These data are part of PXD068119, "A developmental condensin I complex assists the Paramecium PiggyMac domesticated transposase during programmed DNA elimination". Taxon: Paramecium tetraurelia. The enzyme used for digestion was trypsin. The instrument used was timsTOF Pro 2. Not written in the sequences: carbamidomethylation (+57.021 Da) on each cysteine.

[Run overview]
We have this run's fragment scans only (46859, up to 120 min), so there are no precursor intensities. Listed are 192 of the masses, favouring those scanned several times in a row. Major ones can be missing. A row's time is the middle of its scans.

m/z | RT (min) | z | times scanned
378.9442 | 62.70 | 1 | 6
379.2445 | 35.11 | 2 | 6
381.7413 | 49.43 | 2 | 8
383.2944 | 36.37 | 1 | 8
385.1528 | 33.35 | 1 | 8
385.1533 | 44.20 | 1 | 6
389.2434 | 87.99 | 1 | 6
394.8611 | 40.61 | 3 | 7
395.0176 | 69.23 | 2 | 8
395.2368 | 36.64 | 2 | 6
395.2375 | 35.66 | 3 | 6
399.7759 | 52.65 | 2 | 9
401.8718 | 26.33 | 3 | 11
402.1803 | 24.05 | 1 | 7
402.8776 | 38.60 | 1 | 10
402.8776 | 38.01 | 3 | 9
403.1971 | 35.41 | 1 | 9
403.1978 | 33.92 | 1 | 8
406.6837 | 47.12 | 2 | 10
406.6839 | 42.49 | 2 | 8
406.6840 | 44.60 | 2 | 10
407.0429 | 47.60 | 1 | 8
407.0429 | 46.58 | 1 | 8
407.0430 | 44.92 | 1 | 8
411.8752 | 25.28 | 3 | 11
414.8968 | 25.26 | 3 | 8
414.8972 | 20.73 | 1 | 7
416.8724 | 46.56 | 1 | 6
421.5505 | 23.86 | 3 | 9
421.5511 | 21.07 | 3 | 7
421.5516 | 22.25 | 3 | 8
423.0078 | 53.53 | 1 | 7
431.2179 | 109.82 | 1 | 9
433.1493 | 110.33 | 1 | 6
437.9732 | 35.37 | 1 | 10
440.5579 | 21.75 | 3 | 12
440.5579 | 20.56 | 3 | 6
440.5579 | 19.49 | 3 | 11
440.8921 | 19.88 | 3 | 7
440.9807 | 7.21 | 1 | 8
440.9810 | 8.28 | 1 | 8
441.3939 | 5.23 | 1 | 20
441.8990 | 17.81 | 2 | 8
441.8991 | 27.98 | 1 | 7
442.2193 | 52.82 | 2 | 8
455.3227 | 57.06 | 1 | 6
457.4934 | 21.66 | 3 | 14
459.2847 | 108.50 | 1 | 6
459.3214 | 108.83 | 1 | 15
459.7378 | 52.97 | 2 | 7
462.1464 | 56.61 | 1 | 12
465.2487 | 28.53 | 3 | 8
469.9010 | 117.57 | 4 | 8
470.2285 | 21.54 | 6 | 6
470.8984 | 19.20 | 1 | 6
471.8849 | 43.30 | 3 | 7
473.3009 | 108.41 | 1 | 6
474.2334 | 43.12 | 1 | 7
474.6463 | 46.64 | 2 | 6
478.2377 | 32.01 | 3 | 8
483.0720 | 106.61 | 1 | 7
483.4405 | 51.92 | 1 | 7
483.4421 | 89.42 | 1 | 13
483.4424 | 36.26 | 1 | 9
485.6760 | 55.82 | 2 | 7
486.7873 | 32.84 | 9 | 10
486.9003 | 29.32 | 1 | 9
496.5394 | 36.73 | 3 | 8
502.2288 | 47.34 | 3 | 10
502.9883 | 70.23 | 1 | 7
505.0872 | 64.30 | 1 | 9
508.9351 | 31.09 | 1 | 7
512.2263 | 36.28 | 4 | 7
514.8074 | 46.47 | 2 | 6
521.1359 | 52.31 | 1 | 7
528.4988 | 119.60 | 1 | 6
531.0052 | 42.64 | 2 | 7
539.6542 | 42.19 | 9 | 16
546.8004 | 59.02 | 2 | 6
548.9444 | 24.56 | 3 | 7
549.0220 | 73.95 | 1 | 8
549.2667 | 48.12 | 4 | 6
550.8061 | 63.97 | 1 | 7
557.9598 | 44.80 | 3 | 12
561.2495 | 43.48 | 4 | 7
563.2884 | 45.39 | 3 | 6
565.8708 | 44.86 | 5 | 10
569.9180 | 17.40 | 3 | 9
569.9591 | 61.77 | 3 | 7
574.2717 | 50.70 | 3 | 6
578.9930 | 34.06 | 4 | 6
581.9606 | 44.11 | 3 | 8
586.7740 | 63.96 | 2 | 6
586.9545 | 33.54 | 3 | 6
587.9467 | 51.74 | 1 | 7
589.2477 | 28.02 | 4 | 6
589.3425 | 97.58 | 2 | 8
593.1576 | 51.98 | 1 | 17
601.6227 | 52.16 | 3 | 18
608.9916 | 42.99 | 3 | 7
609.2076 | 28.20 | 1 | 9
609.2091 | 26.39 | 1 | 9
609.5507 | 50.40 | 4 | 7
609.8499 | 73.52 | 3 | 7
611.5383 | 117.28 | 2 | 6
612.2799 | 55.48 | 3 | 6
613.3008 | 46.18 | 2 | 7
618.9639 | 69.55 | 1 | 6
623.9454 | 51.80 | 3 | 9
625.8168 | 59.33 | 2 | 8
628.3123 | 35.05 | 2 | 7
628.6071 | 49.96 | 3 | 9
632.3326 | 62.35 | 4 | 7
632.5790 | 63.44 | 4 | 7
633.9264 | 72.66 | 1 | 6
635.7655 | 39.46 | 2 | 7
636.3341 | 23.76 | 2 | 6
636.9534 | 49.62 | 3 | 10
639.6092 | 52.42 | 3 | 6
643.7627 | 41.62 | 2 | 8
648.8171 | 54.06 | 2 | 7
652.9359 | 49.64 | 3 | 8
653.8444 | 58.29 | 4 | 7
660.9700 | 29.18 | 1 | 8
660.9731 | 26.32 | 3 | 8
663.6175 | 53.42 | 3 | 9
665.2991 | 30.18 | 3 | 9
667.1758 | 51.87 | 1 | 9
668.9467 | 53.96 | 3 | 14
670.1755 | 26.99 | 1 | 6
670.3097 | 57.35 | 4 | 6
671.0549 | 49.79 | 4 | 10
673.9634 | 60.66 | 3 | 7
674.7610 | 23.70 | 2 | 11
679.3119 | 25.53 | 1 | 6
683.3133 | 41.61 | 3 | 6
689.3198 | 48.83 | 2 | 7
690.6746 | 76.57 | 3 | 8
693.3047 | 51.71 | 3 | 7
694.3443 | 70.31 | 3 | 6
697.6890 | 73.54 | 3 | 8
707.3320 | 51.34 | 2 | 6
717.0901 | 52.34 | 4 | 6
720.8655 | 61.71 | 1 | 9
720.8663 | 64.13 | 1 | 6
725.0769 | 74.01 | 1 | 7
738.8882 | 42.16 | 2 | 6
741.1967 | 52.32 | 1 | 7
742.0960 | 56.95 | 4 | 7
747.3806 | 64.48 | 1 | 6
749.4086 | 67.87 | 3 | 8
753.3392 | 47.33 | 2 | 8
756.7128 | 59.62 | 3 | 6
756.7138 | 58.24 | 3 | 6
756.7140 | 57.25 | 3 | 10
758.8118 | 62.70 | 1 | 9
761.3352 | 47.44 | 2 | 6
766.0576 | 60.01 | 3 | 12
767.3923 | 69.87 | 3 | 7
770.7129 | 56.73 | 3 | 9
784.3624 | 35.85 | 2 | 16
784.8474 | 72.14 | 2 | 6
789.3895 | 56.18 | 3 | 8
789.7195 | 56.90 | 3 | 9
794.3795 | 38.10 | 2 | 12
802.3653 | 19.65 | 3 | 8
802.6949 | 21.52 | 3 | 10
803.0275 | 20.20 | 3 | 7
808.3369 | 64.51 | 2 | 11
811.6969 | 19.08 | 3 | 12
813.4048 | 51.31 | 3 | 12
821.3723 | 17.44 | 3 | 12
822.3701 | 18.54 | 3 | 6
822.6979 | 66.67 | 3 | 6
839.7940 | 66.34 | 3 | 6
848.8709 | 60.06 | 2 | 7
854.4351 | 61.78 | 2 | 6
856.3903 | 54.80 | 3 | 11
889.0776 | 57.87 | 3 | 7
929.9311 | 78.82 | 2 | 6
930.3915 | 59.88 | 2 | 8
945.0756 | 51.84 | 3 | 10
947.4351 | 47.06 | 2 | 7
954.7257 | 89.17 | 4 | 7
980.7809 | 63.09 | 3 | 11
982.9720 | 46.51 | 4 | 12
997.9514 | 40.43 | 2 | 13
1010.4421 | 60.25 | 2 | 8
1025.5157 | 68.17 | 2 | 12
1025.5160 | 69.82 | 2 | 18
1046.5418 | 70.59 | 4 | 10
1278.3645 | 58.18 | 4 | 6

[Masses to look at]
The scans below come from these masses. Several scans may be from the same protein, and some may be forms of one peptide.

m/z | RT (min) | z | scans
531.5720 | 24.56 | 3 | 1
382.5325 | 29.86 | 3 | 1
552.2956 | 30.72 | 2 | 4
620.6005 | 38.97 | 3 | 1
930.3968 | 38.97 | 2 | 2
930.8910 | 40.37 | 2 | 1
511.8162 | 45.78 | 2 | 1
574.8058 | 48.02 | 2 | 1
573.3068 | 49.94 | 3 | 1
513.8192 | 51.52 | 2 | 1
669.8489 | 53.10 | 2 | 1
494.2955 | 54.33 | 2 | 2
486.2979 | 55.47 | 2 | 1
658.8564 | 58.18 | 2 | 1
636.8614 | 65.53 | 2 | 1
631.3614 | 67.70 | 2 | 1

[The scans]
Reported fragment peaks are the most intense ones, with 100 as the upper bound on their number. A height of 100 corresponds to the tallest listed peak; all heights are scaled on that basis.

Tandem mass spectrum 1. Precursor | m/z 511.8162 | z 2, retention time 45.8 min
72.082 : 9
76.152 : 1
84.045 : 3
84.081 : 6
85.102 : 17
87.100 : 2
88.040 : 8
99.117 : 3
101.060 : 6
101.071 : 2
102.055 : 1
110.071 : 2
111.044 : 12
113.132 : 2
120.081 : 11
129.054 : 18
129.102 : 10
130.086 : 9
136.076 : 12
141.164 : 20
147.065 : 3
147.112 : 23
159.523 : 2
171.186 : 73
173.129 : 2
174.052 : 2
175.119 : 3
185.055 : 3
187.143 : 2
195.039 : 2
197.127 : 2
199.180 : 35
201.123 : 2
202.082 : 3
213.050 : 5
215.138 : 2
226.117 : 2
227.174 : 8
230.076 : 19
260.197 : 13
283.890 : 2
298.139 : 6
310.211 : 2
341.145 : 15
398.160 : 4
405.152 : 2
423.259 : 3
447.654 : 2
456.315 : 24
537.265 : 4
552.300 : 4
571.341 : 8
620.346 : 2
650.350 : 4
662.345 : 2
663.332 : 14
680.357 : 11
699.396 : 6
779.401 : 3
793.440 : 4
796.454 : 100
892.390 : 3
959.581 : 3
Fragment matches:
y1 +K	147.112
y2 +L	260.197
y4 +PV	456.315
y5 +D	571.341
y6 +Q	699.396
y7 +P	796.454
b2 +LL	227.174
y1-H2O	129.102
y1-NH3	130.086
a2	199.180
int PV	197.127
int PQ	226.117
int PVL	310.211
int PQD	341.145
int PQDPV	537.265
int PQDPVL	650.350
imm V	72.082
imm Q-NH3	84.045
imm K-NH3	84.081
imm D	88.040
imm Q	101.071
Proposed sequence: LLPQDPVLK 0.99
Likely co-fragmented peptide: DNIQEYLK (2+, m/z 511.76): b2 230.076, y3 423.259, y4 552.300, y5 680.357, y6 793.440

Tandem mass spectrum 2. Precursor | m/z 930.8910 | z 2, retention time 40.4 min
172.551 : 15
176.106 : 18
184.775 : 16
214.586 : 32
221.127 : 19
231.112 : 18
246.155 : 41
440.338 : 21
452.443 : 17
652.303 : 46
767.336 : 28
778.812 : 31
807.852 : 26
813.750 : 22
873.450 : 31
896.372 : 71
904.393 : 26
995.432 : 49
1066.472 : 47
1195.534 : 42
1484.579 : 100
Fragment matches:
y2 +AR	246.155
y5 +YQD	652.303
y6 +D	767.336
y7 +Q(+0.98)	896.372
y8 +V	995.432
y9 +A	1066.472
y10 +E	1195.534
y12 +CE	1484.579
b2-H2O	231.112
a2	221.127
Proposed sequence: FTQCEEAVQ(+0.98)DYQDAR 0.99

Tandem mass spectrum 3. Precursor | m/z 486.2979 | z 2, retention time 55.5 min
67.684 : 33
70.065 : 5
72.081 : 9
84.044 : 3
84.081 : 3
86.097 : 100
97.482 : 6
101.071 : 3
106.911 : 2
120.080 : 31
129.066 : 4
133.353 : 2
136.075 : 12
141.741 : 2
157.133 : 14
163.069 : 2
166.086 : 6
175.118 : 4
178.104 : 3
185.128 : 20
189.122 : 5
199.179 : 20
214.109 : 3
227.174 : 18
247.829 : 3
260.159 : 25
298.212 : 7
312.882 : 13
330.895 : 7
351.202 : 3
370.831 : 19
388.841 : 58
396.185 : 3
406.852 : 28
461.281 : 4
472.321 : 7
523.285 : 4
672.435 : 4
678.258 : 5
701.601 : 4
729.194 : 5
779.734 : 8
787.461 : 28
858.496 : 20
Fragment matches:
y1 +R	175.118
y4 +ALL	472.321
y6 +SL	672.435
y7 +D	787.461
y8 +A	858.496
b2 +IA	185.128
a2	157.133
int LAL	298.212
imm L/I	86.097
Proposed sequence: IADSLALLR 0.99

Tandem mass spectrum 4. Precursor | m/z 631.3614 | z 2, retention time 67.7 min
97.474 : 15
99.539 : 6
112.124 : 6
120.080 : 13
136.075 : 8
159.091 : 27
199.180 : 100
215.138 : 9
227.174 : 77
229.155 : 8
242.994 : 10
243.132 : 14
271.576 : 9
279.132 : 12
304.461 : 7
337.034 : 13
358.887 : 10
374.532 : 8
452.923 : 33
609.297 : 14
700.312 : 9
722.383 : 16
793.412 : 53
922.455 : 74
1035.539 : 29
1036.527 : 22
Fragment matches:
y5	609.297
y6 +I	722.383
y7 +A	793.412
y8 +E	922.455
y9 +L	1035.539
b2 +LL	227.174
a2	199.180
int LE-CO	215.138
int LE	243.132
imm F	120.080
Proposed sequence: LLLEAINNFSK 0.99

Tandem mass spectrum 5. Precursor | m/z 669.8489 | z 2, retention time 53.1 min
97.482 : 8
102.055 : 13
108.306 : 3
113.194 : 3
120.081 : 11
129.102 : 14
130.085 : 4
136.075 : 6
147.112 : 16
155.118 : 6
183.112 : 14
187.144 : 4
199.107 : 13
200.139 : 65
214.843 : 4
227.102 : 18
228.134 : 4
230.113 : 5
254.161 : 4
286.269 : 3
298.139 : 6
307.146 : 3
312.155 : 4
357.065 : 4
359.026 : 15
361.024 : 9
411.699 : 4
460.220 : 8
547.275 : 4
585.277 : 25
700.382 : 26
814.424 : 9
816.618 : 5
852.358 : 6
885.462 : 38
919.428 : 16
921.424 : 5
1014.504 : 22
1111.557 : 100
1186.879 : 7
Fragment matches:
y1 +K	147.112
y6	700.382
y7 +N	814.424
y8 +A	885.462
y9 +E	1014.504
y10 +P	1111.557
b2 +NL	228.134
y1-H2O	129.102
y1-NH3	130.085
y10-H2O++	547.275
a2	200.139
int PE-CO	199.107
int PE	227.102
int PEA	298.139
imm E	102.055
Proposed sequence: NLPEANPDDLIK 0.99

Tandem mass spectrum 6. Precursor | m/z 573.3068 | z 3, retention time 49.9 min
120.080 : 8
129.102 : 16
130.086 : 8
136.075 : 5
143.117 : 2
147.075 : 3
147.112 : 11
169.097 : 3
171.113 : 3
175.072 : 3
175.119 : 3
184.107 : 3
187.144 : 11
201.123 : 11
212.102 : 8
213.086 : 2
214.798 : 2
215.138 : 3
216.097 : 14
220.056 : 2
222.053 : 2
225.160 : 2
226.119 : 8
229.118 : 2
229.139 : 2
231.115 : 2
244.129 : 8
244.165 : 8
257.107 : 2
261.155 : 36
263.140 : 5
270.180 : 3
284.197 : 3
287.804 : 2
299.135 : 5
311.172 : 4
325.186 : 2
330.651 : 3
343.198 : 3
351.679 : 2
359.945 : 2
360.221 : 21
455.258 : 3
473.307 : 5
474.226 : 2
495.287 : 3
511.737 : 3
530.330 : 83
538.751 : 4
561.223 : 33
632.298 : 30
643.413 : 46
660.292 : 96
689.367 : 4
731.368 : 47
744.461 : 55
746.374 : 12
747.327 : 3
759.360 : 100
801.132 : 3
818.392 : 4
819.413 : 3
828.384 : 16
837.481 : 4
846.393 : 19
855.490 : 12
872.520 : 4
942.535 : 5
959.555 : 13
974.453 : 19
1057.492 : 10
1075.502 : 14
Fragment matches:
y1 +K	147.112
y2 +N	261.155
y3 +V	360.221
y4 +L	473.307
y5 +G	530.330
y6 +I	643.413
y7 +T	744.461
y8 +Q	872.520
y9 +S	959.555
b2 +SS	175.072
b5 +DRD	561.223
b6 +V	660.292
b6++	330.651
b7 +V	759.360
b8 +S	846.393
b9 +Q	974.453
b10 +T	1075.502
y1-H2O	129.102
y1-NH3	130.086
y2-NH3	244.129
y3-NH3	343.198
y8-NH3	855.490
b8-H2O	828.384
b10-H2O	1057.492
a2	147.075
a6	632.298
a7	731.368
int IG-CO	143.117
int IG	171.113
int TI-CO	187.144
int TI	215.138
int SQ	216.097
int GLV	270.180
int IGL	284.197
Proposed sequence: SSDRDVVSQTIGLVNK 0.99

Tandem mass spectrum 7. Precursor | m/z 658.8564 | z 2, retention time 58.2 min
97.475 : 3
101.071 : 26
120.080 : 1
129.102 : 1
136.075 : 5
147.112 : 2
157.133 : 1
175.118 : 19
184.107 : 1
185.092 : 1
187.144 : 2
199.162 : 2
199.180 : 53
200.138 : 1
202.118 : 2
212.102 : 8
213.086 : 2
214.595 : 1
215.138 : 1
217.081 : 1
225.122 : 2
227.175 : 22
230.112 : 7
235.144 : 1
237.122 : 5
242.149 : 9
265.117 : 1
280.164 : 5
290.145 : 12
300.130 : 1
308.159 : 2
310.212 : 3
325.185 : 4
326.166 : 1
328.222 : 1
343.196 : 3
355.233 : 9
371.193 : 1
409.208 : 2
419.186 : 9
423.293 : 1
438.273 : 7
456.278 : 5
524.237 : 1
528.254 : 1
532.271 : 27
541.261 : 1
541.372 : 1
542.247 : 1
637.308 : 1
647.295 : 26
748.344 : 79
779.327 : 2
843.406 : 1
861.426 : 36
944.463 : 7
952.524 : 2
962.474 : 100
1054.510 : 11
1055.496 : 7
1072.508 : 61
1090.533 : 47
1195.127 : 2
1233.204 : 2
Fragment matches:
y1 +R	175.118
y2 +D	290.145
y3 +E	419.186
y4 +L	532.271
y5 +D	647.295
y6 +T	748.344
y7 +L	861.426
y8 +T	962.474
y9 +Q	1090.533
b2 +LL	227.175
b3 +Q	355.233
b4 +T	456.278
y8-H2O	944.463
b4-H2O	438.273
a2	199.180
int TL-CO	187.144
int QT-CO	202.118
int QT-H2O	212.102
int TL	215.138
int TD	217.081
int QT	230.112
int LQ	242.149
int LQT-H2O	325.185
int LQT	343.196
imm Q	101.071
Proposed sequence: LLQTLTDLEDR 0.65; else LIQTLTDLEDR 0.30

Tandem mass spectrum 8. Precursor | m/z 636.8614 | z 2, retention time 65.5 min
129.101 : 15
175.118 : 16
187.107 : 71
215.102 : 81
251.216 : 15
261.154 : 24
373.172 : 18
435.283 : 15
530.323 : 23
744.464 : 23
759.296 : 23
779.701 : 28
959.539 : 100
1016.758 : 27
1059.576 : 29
Compared with scan 6, the neutral mass is about 445.19 Da lighter. Recurring here: that scan's y2, y5, y7 and y9. Moved by the same mass: scan 6's b6 to 215.102 (b2 here).
Fragment matches:
y2 +NK	261.154
y5 +GLV	530.323
y7 +TI	744.464
y9 +SQ	959.539
b2 +DV	215.102
y1-H2O	129.101
a2	187.107
Proposed sequence: DVVSQTIGLVNK 0.90

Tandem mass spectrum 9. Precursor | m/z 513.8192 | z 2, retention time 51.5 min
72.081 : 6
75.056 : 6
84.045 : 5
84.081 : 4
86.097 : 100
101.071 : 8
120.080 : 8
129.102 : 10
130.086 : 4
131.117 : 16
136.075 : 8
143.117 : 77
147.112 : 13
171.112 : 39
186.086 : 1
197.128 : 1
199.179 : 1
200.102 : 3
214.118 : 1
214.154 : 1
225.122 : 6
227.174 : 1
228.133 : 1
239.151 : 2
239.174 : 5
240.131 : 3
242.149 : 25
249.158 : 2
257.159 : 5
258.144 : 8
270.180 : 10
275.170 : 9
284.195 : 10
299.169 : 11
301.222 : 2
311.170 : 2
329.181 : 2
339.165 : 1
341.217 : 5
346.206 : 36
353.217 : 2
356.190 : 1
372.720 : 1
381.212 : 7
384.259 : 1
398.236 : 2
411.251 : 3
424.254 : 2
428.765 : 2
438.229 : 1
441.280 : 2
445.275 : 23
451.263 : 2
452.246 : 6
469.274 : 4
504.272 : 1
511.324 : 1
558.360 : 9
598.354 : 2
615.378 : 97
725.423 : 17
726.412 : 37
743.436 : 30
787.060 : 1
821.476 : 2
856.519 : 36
Fragment matches:
y1 +K	147.112
y2 +Q	275.170
y3 +A	346.206
y4 +V	445.275
y5 +L	558.360
y6 +G	615.378
y7 +Q	743.436
y8 +L	856.519
y8++	428.765
b2 +GI	171.112
b3 +L	284.195
b5 +QG	469.274
y1-H2O	129.102
y1-NH3	130.086
y2-H2O	257.159
y2-NH3	258.144
y3-NH3	329.181
y6-NH3	598.354
y7-NH3	726.412
b5-H2O	451.263
b5-NH3	452.246
a2	143.117
a5	441.280
int QG	186.086
int IL-CO	199.179
int AQ	200.102
int LQ-CO	214.154
int IL	227.174
int LQ	242.149
int GLV	270.180
int LQG	299.169
int GLVA	341.217
int QGLV	398.236
imm V	72.081
imm Q-NH3	84.045
imm K-NH3	84.081
imm L/I	86.097
imm Q	101.071
Proposed sequence: GILQGLVAQK 0.99

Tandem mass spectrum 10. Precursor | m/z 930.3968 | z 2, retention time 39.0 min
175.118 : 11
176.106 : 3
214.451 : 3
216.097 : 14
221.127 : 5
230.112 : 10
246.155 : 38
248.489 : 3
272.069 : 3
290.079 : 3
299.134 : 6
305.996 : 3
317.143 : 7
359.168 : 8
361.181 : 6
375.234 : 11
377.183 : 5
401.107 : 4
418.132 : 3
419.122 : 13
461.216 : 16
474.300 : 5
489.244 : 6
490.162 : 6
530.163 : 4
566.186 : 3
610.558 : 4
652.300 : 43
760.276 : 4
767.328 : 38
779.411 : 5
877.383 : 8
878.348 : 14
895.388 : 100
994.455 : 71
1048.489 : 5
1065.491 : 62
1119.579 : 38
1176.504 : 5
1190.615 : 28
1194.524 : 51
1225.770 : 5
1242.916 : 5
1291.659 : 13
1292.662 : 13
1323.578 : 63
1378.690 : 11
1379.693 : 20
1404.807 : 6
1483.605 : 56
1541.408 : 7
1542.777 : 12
Against scan 2, the neutral mass is about 0.99 Da lighter. The peaks in common include that scan's y2, y5 and y6. Moved by the same mass: scan 2's y7 to 895.388, y8 to 994.455, y9 to 1065.491, y10 to 1194.524, y12 to 1483.605.
Fragment matches:
y1 +R	175.118
y2 +A	246.155
y3 +D	361.181
y4 +Q	489.244
y5 +Y	652.300
y6 +D	767.328
y7 +Q	895.388
y8 +V	994.455
y9 +A	1065.491
y10 +E	1194.524
y11 +E	1323.578
y12 +C	1483.605
b3 +FTQ	377.183
y7-H2O	877.383
b3-H2O	359.168
a2	221.127
int TQ	230.112
int CE-H2O	272.069
int CE	290.079
int CEE	419.122
Proposed sequence: FTQCEEAVQDYQDAR 0.99

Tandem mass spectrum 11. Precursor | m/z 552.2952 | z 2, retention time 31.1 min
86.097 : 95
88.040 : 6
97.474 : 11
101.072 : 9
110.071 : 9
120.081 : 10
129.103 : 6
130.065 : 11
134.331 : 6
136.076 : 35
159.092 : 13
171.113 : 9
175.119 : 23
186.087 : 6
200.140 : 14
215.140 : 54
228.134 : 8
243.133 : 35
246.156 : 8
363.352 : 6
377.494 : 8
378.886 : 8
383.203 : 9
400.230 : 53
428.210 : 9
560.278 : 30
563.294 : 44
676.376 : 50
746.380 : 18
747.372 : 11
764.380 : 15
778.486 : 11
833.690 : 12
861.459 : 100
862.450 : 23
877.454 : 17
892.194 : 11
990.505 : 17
Fragment matches:
y1 +R	175.119
y3 +PQ	400.230
y4 +Y	563.294
y5 +L	676.376
y7 +GQ	861.459
y8 +E	990.505
b2 +LE	243.133
b4 +GQ	428.210
y3-NH3	383.203
a2	215.140
int GQ	186.087
imm L/I	86.097
imm Q	101.072
imm Y	136.076
Proposed sequence: LEGQLYPQR 0.99

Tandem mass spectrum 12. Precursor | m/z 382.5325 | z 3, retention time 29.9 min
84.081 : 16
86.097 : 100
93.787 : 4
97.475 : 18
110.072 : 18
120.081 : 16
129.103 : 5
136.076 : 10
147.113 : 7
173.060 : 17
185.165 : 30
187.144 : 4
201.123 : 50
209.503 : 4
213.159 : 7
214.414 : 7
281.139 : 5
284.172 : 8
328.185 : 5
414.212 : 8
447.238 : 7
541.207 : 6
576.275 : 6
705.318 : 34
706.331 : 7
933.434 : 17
Fragment matches:
y1 +K	147.113
y2 +H	284.172
y3 +Y	447.238
y4 +E	576.275
y5 +E	705.318
y7 +DI	933.434
b2 +LV	213.159
b3 +D	328.185
y1-H2O	129.103
a2	185.165
imm K-NH3	84.081
imm L/I	86.097
imm H	110.072
imm Y	136.076
Proposed sequence: LVDIEEYHK 0.99

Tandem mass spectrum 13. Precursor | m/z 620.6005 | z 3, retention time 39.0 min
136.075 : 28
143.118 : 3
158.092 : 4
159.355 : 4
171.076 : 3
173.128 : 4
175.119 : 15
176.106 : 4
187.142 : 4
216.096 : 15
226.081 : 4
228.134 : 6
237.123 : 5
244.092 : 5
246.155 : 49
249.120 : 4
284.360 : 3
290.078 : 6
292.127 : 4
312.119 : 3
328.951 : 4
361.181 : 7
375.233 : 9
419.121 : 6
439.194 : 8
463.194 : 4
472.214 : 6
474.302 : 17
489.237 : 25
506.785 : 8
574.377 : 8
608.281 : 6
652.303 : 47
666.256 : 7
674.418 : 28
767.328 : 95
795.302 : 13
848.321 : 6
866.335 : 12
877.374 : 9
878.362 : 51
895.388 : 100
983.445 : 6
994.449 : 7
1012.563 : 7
Same neutral mass as scan 10, at another charge and at about the same time. Shared peaks include that scan's y1, y2, y3, y4, y5, y6, y7 and y8.
Fragment matches:
y1 +R	175.119
y2 +A	246.155
y3 +D	361.181
y4 +Q	489.237
y5 +Y	652.303
y6 +D	767.328
y7 +Q	895.388
y8 +V	994.449
b2 +FT	249.120
b5 +QCE	666.256
b6 +E	795.302
b7 +A	866.335
y1-NH3	158.092
y4-NH3	472.214
y7-H2O	877.374
y7-NH3	878.362
y7-H2O++	439.194
b7-H2O	848.321
int QD-CO	216.096
int VQ	228.134
int QD	244.092
int CE	290.078
int YQ	292.127
int CEE	419.121
imm Y	136.075
Proposed sequence: FTQCEEAVQDYQDAR 0.99

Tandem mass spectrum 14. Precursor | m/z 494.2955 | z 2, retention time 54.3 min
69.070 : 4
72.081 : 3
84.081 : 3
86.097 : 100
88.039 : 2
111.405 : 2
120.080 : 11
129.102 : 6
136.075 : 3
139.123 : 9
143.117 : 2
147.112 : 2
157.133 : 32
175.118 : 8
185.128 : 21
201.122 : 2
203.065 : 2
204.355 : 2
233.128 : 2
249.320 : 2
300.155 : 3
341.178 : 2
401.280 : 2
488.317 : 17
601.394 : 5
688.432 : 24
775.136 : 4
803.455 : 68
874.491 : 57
Fragment matches:
y1 +R	175.118
y3 +LL	401.280
y4 +S	488.317
y5 +L	601.394
y6 +S	688.432
y7 +D	803.455
y8 +A	874.491
b2 +IA	185.128
b3 +D	300.155
a2	157.133
int SL	201.122
int DS	203.065
imm L/I	86.097
imm D	88.039
Proposed sequence: IADSLSLLR 0.99

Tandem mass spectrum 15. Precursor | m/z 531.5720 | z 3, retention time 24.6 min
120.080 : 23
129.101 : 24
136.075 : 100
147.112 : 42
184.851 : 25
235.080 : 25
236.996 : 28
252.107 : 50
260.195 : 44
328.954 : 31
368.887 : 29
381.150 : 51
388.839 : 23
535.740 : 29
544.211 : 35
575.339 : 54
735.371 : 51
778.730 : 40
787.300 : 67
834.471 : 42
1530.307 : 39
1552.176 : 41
Fragment matches:
y1 +K	147.112
y2 +I	260.195
y5 +TVD	575.339
y6 +C	735.371
b2 +NH	252.107
b3 +E	381.150
b4 +Y	544.211
b6 +QD	787.300
y1-H2O	129.101
b2-NH3	235.080
imm Y	136.075
Proposed sequence: NHEYQDACTVDIK 0.99

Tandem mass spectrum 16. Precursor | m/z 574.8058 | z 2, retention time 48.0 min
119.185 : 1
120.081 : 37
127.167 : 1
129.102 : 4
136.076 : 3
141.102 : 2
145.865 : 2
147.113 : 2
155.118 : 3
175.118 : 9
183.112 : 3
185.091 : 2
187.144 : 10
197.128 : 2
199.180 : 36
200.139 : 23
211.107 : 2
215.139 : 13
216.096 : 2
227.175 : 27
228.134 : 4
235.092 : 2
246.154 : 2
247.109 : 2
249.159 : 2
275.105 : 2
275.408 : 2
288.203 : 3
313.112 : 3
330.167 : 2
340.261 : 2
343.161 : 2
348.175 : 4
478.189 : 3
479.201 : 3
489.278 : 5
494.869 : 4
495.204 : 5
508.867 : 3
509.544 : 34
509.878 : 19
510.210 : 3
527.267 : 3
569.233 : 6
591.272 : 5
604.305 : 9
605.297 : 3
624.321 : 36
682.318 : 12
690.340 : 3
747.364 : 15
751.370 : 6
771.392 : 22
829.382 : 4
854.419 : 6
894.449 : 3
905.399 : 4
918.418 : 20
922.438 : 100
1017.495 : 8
Fragment matches:
y1 +R	175.118
y2 +L	288.203
y4 +SN	489.278
y5 +D	604.305
y6 +F	751.370
y8 +GN	922.438
b2 +LI	227.175
b7	747.364
a2	199.180
imm F	120.081
Proposed sequence: LIGNFDSNLR 0.99
Likely co-fragmented peptide: NLDSQFVM(+15.99)FPSGHAR (3+, m/z 574.61): b2 228.134, y2 246.154, b3 343.161, y5 527.267, y6 624.321, y7 771.392, y8 918.418, y9 1017.495

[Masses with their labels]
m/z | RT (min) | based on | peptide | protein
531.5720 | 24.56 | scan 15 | NHEYQDACTVDIK | T2C
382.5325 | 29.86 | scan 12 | LVDIEEYHK | NmrA-like domain-containing protein (A0DWR6)
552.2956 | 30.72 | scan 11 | LEGQLYPQR | T2C (or a close relative)
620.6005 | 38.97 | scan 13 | FTQCEEAVQDYQDAR | T2C (or a close relative)
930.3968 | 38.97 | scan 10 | FTQCEEAVQDYQDAR | T2C (or a close relative)
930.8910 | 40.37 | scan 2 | FTQCEEAVQ(+0.98)DYQDAR | T2C (or a close relative)
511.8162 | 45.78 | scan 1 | LLPQDPVLK | Maleylacetoacetate isomerase (A0D086)
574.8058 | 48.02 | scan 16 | LIGNFDSNLR | PtCenBP1
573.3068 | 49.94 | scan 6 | SSDRDVVSQTIGLVNK | T2C
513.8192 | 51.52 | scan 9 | GILQGLVAQK | T2C
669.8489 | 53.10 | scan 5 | NLPEANPDDLIK | PtCenBP1
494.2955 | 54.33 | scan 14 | IADSLSLLR | T2C (or a close relative)
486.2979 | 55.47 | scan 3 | IADSLALLR | a variant or close relative of T2C
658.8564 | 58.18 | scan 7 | LLQTLTDLEDR (I or L uncertain) | T2C
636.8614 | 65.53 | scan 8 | DVVSQTIGLVNK | T2C (or a close relative)
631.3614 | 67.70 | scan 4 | LLLEAINNFSK | PtCenBP1

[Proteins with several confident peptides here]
- Scans 2, 3, 6, 7, 8, 9, 10, 11, 13, 14 and 15: 9 peptides of Trichocyst matrix protein T2-C (T2C, Q27181) or of its close relatives.
- Scans 4, 5 and 16: 3 peptides of Centrin-binding protein, putative (PtCenBP1, Q3SE25). These scans cover residues 985-994, 1020-1030 and 1294-1305 of its 3894 residues.